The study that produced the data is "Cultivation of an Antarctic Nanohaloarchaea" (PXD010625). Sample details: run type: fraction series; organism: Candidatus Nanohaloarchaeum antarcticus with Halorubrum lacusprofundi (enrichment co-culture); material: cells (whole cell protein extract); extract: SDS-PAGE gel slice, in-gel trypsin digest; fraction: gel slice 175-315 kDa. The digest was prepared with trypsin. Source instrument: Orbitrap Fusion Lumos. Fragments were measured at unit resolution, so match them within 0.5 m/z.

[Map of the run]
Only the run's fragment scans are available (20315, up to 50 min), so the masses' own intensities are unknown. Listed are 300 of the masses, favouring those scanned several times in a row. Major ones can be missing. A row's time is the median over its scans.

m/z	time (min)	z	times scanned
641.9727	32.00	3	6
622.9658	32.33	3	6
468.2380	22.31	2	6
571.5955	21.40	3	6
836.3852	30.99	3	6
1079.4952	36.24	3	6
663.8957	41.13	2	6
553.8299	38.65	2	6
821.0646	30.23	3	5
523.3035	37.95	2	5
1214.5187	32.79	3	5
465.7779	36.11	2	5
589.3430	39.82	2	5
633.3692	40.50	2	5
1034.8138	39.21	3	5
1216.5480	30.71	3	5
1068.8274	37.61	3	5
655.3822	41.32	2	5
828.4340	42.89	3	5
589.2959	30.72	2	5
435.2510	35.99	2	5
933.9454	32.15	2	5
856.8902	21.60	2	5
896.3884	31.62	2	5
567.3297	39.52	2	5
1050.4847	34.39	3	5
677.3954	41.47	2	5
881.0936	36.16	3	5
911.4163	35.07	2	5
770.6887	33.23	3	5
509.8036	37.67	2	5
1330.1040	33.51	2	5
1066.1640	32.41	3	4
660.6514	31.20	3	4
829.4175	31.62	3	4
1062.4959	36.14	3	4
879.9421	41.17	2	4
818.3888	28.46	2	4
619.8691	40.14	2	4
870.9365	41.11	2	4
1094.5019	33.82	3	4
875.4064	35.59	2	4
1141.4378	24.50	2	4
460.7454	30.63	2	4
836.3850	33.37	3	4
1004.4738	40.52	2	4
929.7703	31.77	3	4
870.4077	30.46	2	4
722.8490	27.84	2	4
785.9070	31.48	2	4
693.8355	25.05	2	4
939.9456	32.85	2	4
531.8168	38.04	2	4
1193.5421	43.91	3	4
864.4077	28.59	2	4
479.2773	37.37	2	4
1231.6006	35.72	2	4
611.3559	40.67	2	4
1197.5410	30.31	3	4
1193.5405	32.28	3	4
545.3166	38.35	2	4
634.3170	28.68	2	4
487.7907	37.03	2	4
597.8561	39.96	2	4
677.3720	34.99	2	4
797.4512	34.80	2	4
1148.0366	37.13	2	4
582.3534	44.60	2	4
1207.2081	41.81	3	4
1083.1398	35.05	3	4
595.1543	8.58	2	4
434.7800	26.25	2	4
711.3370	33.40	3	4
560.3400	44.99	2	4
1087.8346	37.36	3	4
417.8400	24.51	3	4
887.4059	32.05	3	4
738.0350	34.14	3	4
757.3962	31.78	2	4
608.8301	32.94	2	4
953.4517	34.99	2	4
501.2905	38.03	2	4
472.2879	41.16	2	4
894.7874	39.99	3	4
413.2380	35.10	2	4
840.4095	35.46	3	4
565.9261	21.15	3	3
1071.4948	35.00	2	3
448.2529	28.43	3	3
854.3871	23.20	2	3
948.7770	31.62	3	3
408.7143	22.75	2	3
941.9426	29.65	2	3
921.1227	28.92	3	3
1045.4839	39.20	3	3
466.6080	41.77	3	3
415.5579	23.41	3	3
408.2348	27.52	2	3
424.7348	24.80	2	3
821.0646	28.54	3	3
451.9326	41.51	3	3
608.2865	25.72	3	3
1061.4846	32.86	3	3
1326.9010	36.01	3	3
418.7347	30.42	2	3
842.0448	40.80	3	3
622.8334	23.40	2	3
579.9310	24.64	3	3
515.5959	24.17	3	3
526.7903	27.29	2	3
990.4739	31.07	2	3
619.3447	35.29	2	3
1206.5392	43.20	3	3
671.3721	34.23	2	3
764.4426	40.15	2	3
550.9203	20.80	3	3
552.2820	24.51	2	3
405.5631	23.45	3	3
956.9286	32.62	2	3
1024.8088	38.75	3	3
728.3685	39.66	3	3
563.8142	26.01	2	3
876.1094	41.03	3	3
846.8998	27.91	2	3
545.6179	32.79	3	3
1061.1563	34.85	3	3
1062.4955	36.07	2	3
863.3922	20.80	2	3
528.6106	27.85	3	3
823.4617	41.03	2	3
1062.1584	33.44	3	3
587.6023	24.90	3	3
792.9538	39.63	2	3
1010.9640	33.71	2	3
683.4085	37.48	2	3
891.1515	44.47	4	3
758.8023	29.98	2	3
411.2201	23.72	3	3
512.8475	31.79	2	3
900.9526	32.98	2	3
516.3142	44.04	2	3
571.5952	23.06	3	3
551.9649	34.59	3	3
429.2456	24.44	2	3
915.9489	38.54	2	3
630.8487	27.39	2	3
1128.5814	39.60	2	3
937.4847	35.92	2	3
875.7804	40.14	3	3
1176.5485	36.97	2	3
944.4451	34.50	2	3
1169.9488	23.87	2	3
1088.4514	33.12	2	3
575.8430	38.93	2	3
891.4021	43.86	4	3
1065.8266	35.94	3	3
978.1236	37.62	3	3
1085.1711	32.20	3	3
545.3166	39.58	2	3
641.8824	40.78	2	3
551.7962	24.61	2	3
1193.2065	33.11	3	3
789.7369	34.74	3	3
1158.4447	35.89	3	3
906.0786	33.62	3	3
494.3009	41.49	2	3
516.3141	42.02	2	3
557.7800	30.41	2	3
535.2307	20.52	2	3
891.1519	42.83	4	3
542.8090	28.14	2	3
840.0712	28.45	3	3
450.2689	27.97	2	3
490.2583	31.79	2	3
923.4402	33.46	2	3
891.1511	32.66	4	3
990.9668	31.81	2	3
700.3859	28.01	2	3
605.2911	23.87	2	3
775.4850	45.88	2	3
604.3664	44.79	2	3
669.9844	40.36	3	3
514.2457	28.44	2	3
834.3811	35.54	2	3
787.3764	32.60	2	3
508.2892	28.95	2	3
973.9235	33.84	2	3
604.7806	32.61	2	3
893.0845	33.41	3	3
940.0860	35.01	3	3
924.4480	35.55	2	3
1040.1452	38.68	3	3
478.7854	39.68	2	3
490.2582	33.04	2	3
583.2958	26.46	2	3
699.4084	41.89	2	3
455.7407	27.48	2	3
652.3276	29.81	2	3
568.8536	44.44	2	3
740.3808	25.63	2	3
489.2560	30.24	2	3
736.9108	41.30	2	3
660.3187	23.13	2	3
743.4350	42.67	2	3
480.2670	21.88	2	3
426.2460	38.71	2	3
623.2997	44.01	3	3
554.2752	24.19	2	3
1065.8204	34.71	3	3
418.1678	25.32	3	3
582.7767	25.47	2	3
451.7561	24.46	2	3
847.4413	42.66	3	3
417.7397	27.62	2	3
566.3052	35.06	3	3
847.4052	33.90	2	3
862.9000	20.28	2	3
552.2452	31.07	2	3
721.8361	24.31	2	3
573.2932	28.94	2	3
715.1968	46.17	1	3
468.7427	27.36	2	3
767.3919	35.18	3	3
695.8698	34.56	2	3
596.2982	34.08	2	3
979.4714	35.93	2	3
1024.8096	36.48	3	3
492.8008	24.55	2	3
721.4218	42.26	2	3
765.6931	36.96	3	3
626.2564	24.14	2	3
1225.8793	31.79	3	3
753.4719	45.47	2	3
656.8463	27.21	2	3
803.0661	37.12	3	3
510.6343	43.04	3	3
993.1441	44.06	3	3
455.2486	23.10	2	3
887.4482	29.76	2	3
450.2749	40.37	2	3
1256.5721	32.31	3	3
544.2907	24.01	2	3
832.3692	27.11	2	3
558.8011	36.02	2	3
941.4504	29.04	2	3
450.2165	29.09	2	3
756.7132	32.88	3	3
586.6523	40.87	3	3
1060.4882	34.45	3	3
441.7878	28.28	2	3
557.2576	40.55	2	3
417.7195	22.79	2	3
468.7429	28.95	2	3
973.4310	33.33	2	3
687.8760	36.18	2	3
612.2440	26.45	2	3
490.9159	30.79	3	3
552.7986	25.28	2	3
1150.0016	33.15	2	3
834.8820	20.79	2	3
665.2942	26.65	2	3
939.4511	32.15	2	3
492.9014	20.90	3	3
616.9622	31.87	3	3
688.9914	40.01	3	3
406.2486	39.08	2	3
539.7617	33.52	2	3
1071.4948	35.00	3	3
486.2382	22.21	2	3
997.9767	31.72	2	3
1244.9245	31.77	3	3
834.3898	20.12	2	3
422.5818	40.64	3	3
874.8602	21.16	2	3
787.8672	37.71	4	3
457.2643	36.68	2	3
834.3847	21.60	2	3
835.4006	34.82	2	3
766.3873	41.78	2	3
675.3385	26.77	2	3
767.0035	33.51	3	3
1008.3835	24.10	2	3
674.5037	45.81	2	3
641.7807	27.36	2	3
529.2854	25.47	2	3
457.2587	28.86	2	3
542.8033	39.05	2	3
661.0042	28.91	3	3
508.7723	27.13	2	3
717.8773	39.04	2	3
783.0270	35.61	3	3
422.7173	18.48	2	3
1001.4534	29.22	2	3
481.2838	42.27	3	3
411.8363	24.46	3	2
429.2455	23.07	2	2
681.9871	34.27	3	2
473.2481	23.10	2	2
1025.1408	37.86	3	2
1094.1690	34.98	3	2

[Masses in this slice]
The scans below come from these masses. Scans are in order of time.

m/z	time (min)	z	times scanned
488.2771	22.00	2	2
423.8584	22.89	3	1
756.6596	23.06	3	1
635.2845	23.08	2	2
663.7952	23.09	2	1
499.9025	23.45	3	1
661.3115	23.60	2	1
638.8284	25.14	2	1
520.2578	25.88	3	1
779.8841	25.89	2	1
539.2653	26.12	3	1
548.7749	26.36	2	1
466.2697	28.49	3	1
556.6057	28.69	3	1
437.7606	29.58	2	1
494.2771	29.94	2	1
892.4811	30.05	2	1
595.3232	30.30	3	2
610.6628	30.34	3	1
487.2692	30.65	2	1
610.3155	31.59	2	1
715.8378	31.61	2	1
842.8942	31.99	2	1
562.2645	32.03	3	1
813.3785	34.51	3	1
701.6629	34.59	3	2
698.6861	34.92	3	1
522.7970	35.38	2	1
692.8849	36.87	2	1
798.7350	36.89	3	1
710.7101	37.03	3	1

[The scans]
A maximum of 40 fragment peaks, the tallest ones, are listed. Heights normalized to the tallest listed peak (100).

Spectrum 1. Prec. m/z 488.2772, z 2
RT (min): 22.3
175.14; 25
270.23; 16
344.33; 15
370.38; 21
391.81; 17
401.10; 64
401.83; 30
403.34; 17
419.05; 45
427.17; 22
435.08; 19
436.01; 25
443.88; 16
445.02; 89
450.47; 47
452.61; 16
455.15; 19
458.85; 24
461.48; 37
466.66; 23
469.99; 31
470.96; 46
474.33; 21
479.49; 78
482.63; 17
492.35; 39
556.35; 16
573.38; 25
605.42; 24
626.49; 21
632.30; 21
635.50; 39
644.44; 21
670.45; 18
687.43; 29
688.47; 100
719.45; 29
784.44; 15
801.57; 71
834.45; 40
ID: SSLDKLQGK
ID confidence: 99%
Assigned peaks:
175.14	b2
270.23	b3-H2O
403.34	b4
445.02	y8 2+
479.49	precursor-H2O 2+
573.38	y5
626.49	b6-H2O
644.44	b6
670.45	y6-H2O
688.47	y6
801.57	y7

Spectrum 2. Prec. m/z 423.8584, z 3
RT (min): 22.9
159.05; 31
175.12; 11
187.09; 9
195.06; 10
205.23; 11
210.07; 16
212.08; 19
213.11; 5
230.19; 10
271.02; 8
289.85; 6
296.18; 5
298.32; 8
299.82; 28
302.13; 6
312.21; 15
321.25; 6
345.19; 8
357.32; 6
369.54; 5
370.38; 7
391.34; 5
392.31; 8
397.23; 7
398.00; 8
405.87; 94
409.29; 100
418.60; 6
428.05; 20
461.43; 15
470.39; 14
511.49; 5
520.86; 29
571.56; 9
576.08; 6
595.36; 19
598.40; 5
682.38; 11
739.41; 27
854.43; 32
ID: TQDADGSWPHR
ID confidence: 99%
Assigned peaks:
159.05	Imm-W
175.12	y1
205.23	y3 2+
212.08	b2-H2O
230.19	b2
298.32	y4 2+
312.21	y2
345.19	b3
370.38	y6 2+
391.34	y3-H2O
392.31	y3-NH3
409.29	y3
428.05	y7 2+
520.86	y9 2+
595.36	y4
682.38	y5
739.41	y6
854.43	y7

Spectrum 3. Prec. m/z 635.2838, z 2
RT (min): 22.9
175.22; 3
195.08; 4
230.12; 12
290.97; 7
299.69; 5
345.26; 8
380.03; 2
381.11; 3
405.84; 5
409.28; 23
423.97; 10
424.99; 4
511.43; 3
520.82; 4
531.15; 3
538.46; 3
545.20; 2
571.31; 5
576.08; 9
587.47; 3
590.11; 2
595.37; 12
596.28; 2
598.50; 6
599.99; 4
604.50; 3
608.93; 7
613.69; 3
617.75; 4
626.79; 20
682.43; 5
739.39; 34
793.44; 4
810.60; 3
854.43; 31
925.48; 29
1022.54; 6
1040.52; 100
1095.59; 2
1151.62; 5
The same neutral mass as scan 2, at another charge and at about the same time. The peaks in common include that scan's b3, y1, y3, y4, y5, y6, y7 and y9 2+.
ID: TQDADGSWPHR
ID confidence: 99%
Assigned peaks:
175.22	y1
230.12	b2
345.26	b3
409.28	y3
520.82	y9 2+
531.15	b5
571.31	b6-NH3
576.08	y10-H2O 2+
595.37	y4
596.28	y4 13C
682.43	y5
739.39	y6
854.43	y7
925.48	y8
1022.54	y9-H2O
1040.52	y9
1095.59	b10
1151.62	y10-NH3

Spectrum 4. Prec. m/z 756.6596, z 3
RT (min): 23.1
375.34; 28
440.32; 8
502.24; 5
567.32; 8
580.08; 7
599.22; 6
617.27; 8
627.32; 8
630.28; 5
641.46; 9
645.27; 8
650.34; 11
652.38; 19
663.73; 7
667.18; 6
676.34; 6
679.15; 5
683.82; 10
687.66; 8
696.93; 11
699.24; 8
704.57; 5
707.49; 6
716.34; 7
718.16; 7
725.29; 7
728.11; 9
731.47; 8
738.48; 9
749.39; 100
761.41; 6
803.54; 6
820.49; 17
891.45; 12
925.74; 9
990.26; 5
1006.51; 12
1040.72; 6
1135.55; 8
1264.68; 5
ID: TSTENEVDQEEDAAPPDQHR
ID confidence: 99%
Assigned peaks:
375.34	y6 2+
440.32	y3
567.32	b10 2+
617.27	y16 3+
645.27	b6-NH3
652.38	y5
696.93	y12 2+
731.47	y6-H2O
749.39	y6
761.41	b7
820.49	y7
891.45	y8
925.74	y16 2+
990.26	y17 2+
1006.51	y9
1040.72	y18 2+
1135.55	y10
1264.68	y11

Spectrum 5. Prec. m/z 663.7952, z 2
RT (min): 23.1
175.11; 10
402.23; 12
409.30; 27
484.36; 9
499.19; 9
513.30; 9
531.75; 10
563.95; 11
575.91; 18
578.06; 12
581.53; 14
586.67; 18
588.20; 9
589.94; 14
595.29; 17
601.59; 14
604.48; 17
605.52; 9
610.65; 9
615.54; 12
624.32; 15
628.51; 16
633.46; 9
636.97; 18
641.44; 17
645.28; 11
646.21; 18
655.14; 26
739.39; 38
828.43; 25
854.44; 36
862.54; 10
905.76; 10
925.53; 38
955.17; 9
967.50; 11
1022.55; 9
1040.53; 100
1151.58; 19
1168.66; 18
Relative to scan 2, the neutral mass is about 57.02 Da heavier. Shared peaks include scan 2's y1, y3, y4, y6 and y7. Moved by the same mass: scan 2's b3 to 402.23.
ID: [+57.0215]-TQDADGSWPHR
ID confidence: 85%
Assigned peaks:
175.11	y1
402.23	b3
409.30	y3
588.20	b5
595.29	y4
645.28	b6
655.14	precursor-H2O 2+
739.39	y6
854.44	y7
925.53	y8
1022.55	y9-H2O
1040.53	y9
1151.58	y10-NH3
1168.66	y10

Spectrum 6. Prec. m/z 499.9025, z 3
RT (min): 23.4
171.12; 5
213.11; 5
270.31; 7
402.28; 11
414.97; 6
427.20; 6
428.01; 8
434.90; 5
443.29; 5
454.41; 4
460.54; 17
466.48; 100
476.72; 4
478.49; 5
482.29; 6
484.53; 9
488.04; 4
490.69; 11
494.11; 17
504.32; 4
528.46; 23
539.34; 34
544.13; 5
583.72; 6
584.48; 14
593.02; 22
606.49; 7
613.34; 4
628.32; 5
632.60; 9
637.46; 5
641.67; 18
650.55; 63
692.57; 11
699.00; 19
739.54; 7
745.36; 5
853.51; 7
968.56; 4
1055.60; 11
ID: TPDESDNSLHNIR
ID confidence: 99%
Assigned peaks:
171.12	a2
402.28	y3
427.20	y7 2+
443.29	b4
460.54	y12-H2O 3+ or y12-NH3 3+
466.48	y12 3+
484.53	y8 2+
494.11	precursor-H2O 3+
528.46	y9 2+
539.34	y4
593.02	y10 2+
650.55	y11 2+
699.00	y12 2+
739.54	y6
853.51	y7
968.56	y8
1055.60	y9

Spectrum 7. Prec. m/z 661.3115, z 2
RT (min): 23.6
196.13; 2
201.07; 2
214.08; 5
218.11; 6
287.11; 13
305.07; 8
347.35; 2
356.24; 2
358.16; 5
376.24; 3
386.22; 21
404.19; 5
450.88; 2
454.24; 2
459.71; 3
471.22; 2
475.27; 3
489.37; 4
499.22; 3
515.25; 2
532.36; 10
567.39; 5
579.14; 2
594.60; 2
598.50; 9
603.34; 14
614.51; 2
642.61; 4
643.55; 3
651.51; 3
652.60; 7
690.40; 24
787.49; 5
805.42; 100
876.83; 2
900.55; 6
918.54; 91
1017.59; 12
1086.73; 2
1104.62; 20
ID: GC[+57.0215]SVIN[+0.9840]SAGGATAR
ID confidence: 99%
Assigned peaks:
201.07	b2-NH3
218.11	b2
287.11	b3-H2O
305.07	b3
347.35	y3
376.24	a4
386.22	b4-H2O
404.19	b4
459.71	y10 2+
475.27	y5
489.37	a5
499.22	b5-H2O
515.25	y6-NH3
532.36	y6
603.34	y7
690.40	y8
787.49	y9-H2O
805.42	y9
900.55	y10-H2O
918.54	y10
1017.59	y11
1086.73	y12-H2O
1104.62	y12

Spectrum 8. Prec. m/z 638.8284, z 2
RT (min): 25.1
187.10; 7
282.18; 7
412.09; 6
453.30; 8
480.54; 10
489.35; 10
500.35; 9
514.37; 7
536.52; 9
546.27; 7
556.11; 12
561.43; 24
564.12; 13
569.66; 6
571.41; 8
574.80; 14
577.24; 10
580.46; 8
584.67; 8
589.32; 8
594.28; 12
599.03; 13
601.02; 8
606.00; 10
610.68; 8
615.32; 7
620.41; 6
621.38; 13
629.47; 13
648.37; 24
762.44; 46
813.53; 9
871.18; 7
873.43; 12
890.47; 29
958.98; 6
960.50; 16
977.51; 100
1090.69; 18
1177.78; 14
ID: VSISQNSSLEGR
ID confidence: 99%
Assigned peaks:
187.10	b2
282.18	b3-H2O
480.54	y9-H2O 2+
489.35	y9 2+
561.43	y5
580.46	y11-H2O 2+
589.32	y11 2+
629.47	b6
648.37	y6
762.44	y7
873.43	y8-NH3
890.47	y8
960.50	y9-NH3
977.51	y9
1090.69	y10
1177.78	y11

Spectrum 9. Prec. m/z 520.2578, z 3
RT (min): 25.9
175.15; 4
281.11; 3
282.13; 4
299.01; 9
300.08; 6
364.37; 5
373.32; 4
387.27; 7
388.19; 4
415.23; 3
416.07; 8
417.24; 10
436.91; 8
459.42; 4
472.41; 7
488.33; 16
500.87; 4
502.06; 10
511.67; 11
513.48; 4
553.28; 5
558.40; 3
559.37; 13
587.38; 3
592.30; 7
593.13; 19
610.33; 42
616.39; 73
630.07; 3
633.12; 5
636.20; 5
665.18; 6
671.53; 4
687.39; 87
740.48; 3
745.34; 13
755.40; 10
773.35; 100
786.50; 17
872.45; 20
ID: HGATADGYVAGAAIER
ID confidence: 99%
Assigned peaks:
175.15	y1
387.27	b8 2+
417.24	y3
436.91	b9 2+
472.41	b10 2+
488.33	y4
500.87	b11 2+
553.28	b6
559.37	y5
592.30	b7-H2O
610.33	b7
616.39	y6
687.39	y7
745.34	a8
755.40	b8-H2O
773.35	b8
786.50	y8
872.45	b9

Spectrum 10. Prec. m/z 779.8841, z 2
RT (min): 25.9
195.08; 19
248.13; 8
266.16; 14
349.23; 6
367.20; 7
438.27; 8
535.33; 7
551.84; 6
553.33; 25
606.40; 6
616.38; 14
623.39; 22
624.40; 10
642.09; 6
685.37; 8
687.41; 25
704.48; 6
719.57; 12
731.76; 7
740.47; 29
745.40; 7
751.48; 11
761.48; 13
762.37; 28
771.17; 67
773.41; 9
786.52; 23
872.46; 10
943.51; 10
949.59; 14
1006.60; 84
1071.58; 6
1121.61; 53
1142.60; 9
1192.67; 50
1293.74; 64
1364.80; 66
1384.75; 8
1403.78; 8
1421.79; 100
Same neutral mass as scan 9, in a different charge state and at about the same time. The peaks in common include that scan's b6, b8, b9, y6, y7 and y8.
ID: HGATADGYVAGAAIER
ID confidence: 99%
Assigned peaks:
195.08	b2
248.13	b3-H2O
266.16	b3
349.23	b4-H2O
367.20	b4
438.27	b5
535.33	b6-H2O
553.33	b6
616.38	y6
687.41	y7
745.40	a8
771.17	precursor-H2O 2+
773.41	b8
786.52	y8
872.46	b9
943.51	b10
949.59	y9
1006.60	y10
1071.58	b12
1121.61	y11
1142.60	b13
1192.67	y12
1293.74	y13
1364.80	y14
1384.75	b15
1403.78	y15-H2O
1421.79	y15

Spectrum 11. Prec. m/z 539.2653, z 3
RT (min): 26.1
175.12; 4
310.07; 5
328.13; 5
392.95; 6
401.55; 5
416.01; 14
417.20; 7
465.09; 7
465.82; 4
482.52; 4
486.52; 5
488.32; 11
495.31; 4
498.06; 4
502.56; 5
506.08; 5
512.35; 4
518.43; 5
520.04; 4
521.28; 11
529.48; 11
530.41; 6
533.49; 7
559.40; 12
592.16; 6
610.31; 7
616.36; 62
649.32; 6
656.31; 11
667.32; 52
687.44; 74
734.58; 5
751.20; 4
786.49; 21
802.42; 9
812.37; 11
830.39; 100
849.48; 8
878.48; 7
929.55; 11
ID: H[+57.0215]GATADGYVAGAAIER
ID confidence: 35%
Competing matches: [+57.0215]-HGATADGYVAGAAIER (30%); HGATAD[+57.0215]GYVAGAAIER (5%)
Localization is not certain.
Assigned peaks for the leading candidate:
175.12	y1
416.01	b8 2+
488.32	y4
495.31	b5
529.48	b11 2+
559.40	y5
610.31	b6
616.36	y6
649.32	b7-H2O
667.32	b7
687.44	y7
786.49	y8
802.42	a8
812.37	b8-H2O
830.39	b8
929.55	b9

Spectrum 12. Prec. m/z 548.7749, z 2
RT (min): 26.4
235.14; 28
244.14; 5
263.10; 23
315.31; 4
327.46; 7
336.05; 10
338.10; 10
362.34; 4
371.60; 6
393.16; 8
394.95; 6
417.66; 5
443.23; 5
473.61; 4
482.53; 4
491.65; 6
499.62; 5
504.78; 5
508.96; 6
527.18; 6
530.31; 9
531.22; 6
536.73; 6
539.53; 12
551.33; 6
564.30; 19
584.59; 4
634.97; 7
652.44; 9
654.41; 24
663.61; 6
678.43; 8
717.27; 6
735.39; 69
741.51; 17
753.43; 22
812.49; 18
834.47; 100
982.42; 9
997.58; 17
ID: VYVGNPYER
ID confidence: 95%
Assigned peaks:
235.14	a2
263.10	b2
362.34	b3
417.66	y7 2+
564.30	y4
678.43	y5
735.39	y6
834.47	y7
997.58	y8

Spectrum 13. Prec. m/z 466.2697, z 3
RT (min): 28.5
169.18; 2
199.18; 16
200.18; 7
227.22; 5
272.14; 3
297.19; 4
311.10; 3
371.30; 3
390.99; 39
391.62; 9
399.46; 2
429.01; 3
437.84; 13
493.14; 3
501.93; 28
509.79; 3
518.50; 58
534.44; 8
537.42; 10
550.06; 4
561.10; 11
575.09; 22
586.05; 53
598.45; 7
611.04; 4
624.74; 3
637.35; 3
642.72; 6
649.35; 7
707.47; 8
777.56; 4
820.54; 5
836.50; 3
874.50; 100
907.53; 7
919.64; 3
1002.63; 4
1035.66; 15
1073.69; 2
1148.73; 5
ID: ILPAKPQDYVPR
ID confidence: 99%
Assigned peaks:
199.18	a2
227.22	b2
272.14	y2
371.30	y3
390.99	y10 3+
437.84	y7 2+
501.93	y8 2+
534.44	y4
537.42	y9 2+
586.05	y10 2+
642.72	y11 2+
649.35	y5
777.56	y6
874.50	y7
1002.63	y8
1073.69	y9

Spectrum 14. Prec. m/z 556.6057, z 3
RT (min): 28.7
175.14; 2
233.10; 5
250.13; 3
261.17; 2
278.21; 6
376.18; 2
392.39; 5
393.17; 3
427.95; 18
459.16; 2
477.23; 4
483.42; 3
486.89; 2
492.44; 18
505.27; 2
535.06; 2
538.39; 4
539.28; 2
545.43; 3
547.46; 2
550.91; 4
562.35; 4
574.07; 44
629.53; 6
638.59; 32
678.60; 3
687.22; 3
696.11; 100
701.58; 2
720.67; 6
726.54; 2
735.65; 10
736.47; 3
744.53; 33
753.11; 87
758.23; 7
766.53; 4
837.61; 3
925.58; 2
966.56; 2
ID: YNDEYEAPRELIR
ID confidence: 99%
Assigned peaks:
175.14	y1
250.13	a2
261.17	b2-NH3
278.21	b2
376.18	b3-NH3
392.39	y6 2+
427.95	y7 2+
492.44	y8 2+
574.07	y9 2+
638.59	y10 2+
696.11	y11 2+
753.11	y12 2+

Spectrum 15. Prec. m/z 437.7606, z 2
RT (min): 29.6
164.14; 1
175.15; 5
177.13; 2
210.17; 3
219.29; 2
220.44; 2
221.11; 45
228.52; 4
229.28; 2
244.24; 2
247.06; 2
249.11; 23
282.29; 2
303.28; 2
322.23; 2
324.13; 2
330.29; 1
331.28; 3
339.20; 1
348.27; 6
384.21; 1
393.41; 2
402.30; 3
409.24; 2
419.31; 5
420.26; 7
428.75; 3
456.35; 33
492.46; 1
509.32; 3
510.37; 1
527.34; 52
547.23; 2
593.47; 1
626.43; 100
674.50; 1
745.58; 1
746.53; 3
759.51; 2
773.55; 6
ID: TFVAPAIR
ID confidence: 99%
Assigned peaks:
175.15	y1
221.11	a2
249.11	b2
348.27	b3
419.31	b4
428.75	precursor-H2O 2+
456.35	y4
509.32	y5-H2O
527.34	y5
626.43	y6
773.55	y7

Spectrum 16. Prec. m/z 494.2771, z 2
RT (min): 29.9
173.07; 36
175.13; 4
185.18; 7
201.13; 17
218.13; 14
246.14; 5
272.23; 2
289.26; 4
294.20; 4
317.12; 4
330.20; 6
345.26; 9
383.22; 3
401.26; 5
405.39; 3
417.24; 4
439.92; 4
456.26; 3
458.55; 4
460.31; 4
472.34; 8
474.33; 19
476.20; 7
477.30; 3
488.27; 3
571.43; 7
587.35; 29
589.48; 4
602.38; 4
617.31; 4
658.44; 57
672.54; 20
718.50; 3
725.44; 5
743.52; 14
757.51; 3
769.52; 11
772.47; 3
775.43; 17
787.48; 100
ID: SLEALEVAR
ID confidence: 99%
Assigned peaks:
173.07	a2
175.13	y1
201.13	b2
246.14	y2
294.20	y5 2+
330.20	b3
345.26	y3
383.22	b4-H2O
401.26	b4
456.26	y4-H2O
474.33	y4
587.35	y5
658.44	y6
769.52	y7-H2O
787.48	y7

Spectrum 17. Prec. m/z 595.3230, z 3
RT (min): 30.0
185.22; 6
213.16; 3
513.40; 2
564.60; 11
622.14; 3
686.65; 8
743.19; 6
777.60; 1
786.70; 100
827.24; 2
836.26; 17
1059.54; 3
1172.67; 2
ID: IVSIEDTREVELPQR
ID confidence: 99%
Assigned peaks:
185.22	a2
213.16	b2
513.40	y4
564.60	y9 2+
622.14	y10 2+
686.65	y11 2+
743.19	y12 2+
786.70	y13 2+
836.26	y14 2+

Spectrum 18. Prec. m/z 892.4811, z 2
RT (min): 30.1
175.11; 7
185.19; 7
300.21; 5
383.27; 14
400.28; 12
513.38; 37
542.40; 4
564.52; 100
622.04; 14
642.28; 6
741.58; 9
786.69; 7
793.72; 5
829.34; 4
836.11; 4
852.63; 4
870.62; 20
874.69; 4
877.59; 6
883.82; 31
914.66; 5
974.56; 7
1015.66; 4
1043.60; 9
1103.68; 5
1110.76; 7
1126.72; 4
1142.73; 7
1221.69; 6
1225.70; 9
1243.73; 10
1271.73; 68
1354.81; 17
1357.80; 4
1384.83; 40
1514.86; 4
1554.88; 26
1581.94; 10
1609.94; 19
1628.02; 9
The same neutral mass as scan 17, in a different charge state and at about the same time. Shared peaks include that scan's y4, y9 2+, y10 2+, y13 2+ and y14 2+.
ID: IVSIEDTREVELPQR
ID confidence: 99%
Assigned peaks:
175.11	y1
185.19	a2
300.21	b3
383.27	y3-NH3
400.28	y3
513.38	y4
542.40	b5
564.52	y9 2+
622.04	y10 2+
741.58	y6
786.69	y13 2+
836.11	y14 2+
852.63	y7-H2O
870.62	y7
883.82	precursor-H2O 2+
914.66	b8
1015.66	a9
1043.60	b9
1110.76	y9-NH3
1142.73	b10
1225.70	y10-NH3
1243.73	a11
1271.73	b11
1354.81	y11-NH3
1384.83	b12
1554.88	y13-NH3
1581.94	a14
1609.94	b14

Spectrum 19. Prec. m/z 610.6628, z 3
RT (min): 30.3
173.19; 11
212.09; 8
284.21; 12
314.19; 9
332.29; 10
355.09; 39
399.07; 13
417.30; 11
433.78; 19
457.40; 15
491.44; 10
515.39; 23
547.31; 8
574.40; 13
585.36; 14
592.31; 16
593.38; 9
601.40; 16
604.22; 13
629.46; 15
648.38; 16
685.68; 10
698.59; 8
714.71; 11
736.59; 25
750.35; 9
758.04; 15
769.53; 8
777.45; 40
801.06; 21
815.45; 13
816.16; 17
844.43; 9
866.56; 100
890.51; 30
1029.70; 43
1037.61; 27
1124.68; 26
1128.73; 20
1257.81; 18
ID: VTDSGIEVYPALQPGKR
ID confidence: 99%
Assigned peaks:
173.19	a2
433.78	y8 2+
457.40	y4
515.39	y9 2+
585.36	y5
629.46	y11 2+
698.59	y6
714.71	y13 2+
758.04	y14 2+
769.53	y7
815.45	y15 2+
866.56	y8
1029.70	y9
1128.73	y10
1257.81	y11

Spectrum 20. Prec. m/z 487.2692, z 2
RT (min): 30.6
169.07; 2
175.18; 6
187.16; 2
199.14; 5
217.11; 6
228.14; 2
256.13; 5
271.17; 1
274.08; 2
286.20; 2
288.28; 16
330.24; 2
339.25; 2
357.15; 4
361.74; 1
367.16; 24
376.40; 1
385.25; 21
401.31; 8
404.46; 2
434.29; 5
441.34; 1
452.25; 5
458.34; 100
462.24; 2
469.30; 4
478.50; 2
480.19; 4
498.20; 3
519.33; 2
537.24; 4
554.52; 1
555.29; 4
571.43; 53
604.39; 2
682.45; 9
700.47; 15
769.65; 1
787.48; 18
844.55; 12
ID: EGSELGILR
ID confidence: 99%
Assigned peaks:
169.07	b2-H2O
175.18	y1
256.13	b3-H2O
288.28	y2
385.25	b4-H2O or y7-H2O 2+
401.31	y3
458.34	y4
498.20	b5-H2O
555.29	b6-H2O
571.43	y5
682.45	y6-H2O
700.47	y6
787.48	y7
844.55	y8

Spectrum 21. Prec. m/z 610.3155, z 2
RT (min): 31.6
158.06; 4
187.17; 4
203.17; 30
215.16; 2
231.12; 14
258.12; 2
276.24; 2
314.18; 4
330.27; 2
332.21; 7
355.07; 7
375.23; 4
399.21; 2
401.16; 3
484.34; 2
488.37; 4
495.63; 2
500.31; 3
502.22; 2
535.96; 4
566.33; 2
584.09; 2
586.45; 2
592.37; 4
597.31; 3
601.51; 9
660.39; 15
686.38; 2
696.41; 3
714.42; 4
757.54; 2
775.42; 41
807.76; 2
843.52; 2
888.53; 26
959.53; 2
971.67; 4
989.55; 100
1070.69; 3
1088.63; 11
ID: MVTLDGDLVEK
ID confidence: 99%
Assigned peaks:
203.17	a2
231.12	b2
276.24	y2
314.18	b3-H2O
332.21	b3
375.23	y3
488.37	y4
535.96	y10-H2O 2+
601.51	precursor-H2O 2+
660.39	y6
714.42	b7-H2O
757.54	y7-H2O
775.42	y7
888.53	y8
971.67	y9-H2O
989.55	y9
1070.69	y10-H2O
1088.63	y10

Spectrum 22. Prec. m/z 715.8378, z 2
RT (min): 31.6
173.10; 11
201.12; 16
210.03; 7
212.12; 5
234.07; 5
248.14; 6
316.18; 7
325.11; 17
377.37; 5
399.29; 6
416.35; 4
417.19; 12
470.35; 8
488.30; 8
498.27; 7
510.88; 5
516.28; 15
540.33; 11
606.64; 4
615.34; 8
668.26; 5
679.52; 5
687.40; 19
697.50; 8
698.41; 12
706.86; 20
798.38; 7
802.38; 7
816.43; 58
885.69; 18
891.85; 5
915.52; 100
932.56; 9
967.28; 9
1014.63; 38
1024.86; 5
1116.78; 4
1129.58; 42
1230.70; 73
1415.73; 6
ID: AETDVVEFYETK
ID confidence: 99%
Assigned peaks:
173.10	a2
201.12	b2
248.14	y2
377.37	y3
399.29	b4-H2O
417.19	b4
488.30	a5
498.27	b5-H2O
516.28	b5
540.33	y4
615.34	b6
687.40	y5
706.86	precursor-H2O 2+
798.38	y6-H2O
816.43	y6
915.52	y7
1014.63	y8
1129.58	y9
1230.70	y10

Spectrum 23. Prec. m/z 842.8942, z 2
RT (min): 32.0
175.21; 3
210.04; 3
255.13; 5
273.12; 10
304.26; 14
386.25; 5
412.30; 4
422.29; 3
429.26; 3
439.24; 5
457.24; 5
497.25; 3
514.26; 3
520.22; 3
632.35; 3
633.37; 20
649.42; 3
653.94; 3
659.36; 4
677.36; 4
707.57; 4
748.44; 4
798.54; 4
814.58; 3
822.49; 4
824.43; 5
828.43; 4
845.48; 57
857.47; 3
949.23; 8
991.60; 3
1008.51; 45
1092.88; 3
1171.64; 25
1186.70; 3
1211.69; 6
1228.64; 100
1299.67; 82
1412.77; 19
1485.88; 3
ID: GSQLAGYYPDLTDER
ID confidence: 99%
Assigned peaks:
175.21	y1
255.13	b3-H2O
273.12	b3
304.26	y2
386.25	b4
429.26	a5
439.24	b5-H2O
457.24	b5
497.25	b6-NH3
514.26	b6
520.22	y4
633.37	y5
649.42	a7
659.36	b7-H2O
677.36	b7
748.44	y6
814.58	y14 2+
822.49	b8-H2O
828.43	y7-NH3
845.48	y7
991.60	y8-NH3
1008.51	y8
1171.64	y9
1211.69	y10-NH3
1228.64	y10
1299.67	y11
1412.77	y12

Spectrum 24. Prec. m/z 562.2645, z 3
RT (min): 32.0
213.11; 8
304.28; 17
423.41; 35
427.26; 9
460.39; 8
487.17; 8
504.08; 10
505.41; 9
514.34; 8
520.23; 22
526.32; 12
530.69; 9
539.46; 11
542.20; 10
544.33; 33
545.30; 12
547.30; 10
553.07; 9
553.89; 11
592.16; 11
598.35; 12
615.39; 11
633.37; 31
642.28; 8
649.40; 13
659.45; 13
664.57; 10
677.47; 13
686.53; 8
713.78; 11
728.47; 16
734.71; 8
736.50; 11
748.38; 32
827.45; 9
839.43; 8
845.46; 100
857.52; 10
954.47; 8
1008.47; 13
The same neutral mass as scan 23, in a different charge state and at about the same time. The peaks in common include scan 23's b6, b7, y2, y4, y5, y6, y7 and y8.
ID: GSQLAGYYPDLTDER
ID confidence: 99%
Assigned peaks:
304.28	y2
423.41	y7 2+
460.39	b9-H2O 2+
514.34	b6
520.23	y4
633.37	y5
677.47	b7
748.38	y6
827.45	y7-H2O
845.46	y7
1008.47	y8

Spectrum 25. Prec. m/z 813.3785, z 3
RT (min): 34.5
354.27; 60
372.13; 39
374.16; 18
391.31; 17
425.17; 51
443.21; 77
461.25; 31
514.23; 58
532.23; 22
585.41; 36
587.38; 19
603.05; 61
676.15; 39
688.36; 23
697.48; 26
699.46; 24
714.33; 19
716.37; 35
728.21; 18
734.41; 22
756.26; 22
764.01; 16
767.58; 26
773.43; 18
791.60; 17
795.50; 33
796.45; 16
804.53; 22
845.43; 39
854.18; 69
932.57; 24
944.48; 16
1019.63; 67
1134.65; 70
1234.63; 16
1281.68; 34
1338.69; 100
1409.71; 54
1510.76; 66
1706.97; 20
ID: not identified

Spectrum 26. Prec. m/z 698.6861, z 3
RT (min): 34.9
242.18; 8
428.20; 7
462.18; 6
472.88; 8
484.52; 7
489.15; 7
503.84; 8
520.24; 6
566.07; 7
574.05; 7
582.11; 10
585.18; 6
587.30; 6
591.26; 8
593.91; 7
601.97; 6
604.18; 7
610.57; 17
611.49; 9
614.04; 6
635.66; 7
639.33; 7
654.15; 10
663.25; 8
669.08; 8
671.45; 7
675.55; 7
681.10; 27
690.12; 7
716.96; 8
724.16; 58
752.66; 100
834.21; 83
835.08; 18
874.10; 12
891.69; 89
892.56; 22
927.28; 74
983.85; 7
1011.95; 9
ID: AGLADYGPEGMSGFIVTRPR
ID confidence: 99%
Assigned peaks:
242.18	b3
582.11	y10 2+
591.26	b6
610.57	y11 2+ or y5-H2O
675.55	y12 2+
724.16	y13 2+
752.66	y14 2+
834.21	y15 2+ or b17 2+
891.69	y16 2+
927.28	y17 2+
1011.95	y19 2+

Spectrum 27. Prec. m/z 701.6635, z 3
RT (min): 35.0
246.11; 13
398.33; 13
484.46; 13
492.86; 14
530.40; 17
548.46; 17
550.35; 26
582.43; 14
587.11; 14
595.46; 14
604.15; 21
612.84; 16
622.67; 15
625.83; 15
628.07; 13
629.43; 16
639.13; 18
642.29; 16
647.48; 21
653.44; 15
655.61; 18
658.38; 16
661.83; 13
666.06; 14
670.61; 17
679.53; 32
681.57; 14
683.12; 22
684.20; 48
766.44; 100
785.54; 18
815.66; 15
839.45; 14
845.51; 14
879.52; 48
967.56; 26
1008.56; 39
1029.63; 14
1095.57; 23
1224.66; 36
ID: SWEAHLDQQEISEFVER
ID confidence: 99%
Assigned peaks:
246.11	a2
484.46	b8 2+
548.46	b9 2+
550.35	y4
612.84	b10 2+
679.53	y5
681.57	y11-H2O 2+
766.44	y6
815.66	y13 2+
839.45	b7
879.52	y7
967.56	b8
1008.56	y8 or y16 2+
1095.57	b9
1224.66	b10

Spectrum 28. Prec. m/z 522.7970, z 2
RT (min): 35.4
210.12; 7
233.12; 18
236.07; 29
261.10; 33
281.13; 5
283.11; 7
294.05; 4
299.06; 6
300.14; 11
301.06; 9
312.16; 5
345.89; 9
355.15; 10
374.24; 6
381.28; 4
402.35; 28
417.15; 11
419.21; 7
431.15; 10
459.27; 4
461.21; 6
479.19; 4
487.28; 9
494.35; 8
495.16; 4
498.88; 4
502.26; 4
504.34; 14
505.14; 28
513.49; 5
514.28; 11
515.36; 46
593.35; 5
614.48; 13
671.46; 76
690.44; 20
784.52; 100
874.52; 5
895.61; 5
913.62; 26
ID: MELGVIGLGR
ID confidence: 99%
Assigned peaks:
233.12	a2
261.10	b2
374.24	b3
402.35	y4
431.15	b4
502.26	a5
515.36	y5
614.48	y6
671.46	y7
784.52	y8
895.61	y9-H2O
913.62	y9

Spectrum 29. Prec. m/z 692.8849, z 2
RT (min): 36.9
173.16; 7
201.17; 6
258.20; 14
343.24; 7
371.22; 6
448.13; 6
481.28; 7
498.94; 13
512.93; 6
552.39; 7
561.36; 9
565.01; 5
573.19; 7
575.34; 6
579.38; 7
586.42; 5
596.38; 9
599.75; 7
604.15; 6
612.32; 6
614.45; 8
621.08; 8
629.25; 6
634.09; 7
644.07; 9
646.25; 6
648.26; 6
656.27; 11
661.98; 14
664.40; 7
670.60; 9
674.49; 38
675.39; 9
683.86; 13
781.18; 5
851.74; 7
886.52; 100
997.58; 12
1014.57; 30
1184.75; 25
ID: SIGLQPDILLC[+57.0215]R
ID confidence: 99%
Assigned peaks:
173.16	a2
201.17	b2
258.20	b3
343.24	a4
371.22	b4
448.13	y3
481.28	b5-H2O
498.94	y8-H2O 2+
561.36	y4
579.38	b6-NH3
596.38	b6
674.49	y5
675.39	y5 13C
683.86	precursor-H2O 2+
886.52	y7
997.58	y8-NH3
1014.57	y8
1184.75	y10

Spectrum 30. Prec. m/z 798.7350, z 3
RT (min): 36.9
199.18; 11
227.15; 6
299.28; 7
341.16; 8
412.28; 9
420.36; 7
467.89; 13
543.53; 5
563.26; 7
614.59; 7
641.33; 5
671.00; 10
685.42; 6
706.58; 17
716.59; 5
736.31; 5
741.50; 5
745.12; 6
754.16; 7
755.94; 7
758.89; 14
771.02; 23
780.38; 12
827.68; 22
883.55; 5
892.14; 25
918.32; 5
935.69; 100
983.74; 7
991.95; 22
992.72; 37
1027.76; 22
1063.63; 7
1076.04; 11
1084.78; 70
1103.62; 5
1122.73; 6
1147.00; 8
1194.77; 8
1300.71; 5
ID: LINALSELEAQYDGSVRDTSGR
ID confidence: 99%
Assigned peaks:
199.18	a2
227.15	b2
341.16	b3
412.28	b4
420.36	y4
467.89	y9 2+
671.00	y12 2+
685.42	y19 3+
706.58	y13 2+
741.50	b7
771.02	y14 2+
827.68	y15 2+
892.14	y16 2+
935.69	y17 2+
983.74	b9
991.95	y18 2+
1027.76	y19 2+
1084.78	y20 2+

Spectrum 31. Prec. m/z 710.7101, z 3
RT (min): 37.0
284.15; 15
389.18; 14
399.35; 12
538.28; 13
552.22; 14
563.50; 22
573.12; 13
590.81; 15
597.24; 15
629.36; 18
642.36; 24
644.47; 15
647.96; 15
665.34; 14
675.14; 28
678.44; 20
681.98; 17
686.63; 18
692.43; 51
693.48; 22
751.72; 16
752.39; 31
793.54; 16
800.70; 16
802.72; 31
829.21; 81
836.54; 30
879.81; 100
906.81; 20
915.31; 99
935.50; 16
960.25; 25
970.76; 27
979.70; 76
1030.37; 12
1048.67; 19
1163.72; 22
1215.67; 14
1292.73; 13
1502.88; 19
ID: ATEATGIDRPLLVDDFLQR
ID confidence: 99%
Assigned peaks:
284.15	b3-H2O
399.35	y3-NH3
563.50	y4 or b11 2+
644.47	b7
678.44	y5
686.63	y11 2+
793.54	y6
800.70	y13 2+
829.21	y14 2+
879.81	y15 2+
915.31	y16 2+
979.70	y17 2+
1030.37	y18 2+
1215.67	y10

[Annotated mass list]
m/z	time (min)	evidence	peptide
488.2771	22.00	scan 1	SSLDKLQGK
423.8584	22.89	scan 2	TQDADGSWPHR
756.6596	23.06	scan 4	TSTENEVDQEEDAAPPDQHR
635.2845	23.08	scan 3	TQDADGSWPHR
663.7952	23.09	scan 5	[+57.0215]-TQDADGSWPHR
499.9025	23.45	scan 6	TPDESDNSLHNIR
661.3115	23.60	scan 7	GC[+57.0215]SVIN[+0.9840]SAGGATAR
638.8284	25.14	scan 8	VSISQNSSLEGR
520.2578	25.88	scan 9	HGATADGYVAGAAIER
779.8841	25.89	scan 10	HGATADGYVAGAAIER
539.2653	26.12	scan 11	H[+57.0215]GATADGYVAGAAIER (only a guess)
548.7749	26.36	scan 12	VYVGNPYER
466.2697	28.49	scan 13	ILPAKPQDYVPR
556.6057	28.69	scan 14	YNDEYEAPRELIR
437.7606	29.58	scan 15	TFVAPAIR
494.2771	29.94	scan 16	SLEALEVAR
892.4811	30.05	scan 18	IVSIEDTREVELPQR
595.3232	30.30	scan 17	IVSIEDTREVELPQR
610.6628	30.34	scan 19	VTDSGIEVYPALQPGKR
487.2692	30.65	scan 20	EGSELGILR
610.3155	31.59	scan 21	MVTLDGDLVEK
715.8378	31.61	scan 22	AETDVVEFYETK
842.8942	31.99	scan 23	GSQLAGYYPDLTDER
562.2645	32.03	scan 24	GSQLAGYYPDLTDER
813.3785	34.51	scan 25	unassigned
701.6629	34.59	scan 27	SWEAHLDQQEISEFVER
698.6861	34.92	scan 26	AGLADYGPEGMSGFIVTRPR
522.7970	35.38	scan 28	MELGVIGLGR
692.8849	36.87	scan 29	SIGLQPDILLC[+57.0215]R
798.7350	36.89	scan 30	LINALSELEAQYDGSVRDTSGR
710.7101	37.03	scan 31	ATEATGIDRPLLVDDFLQR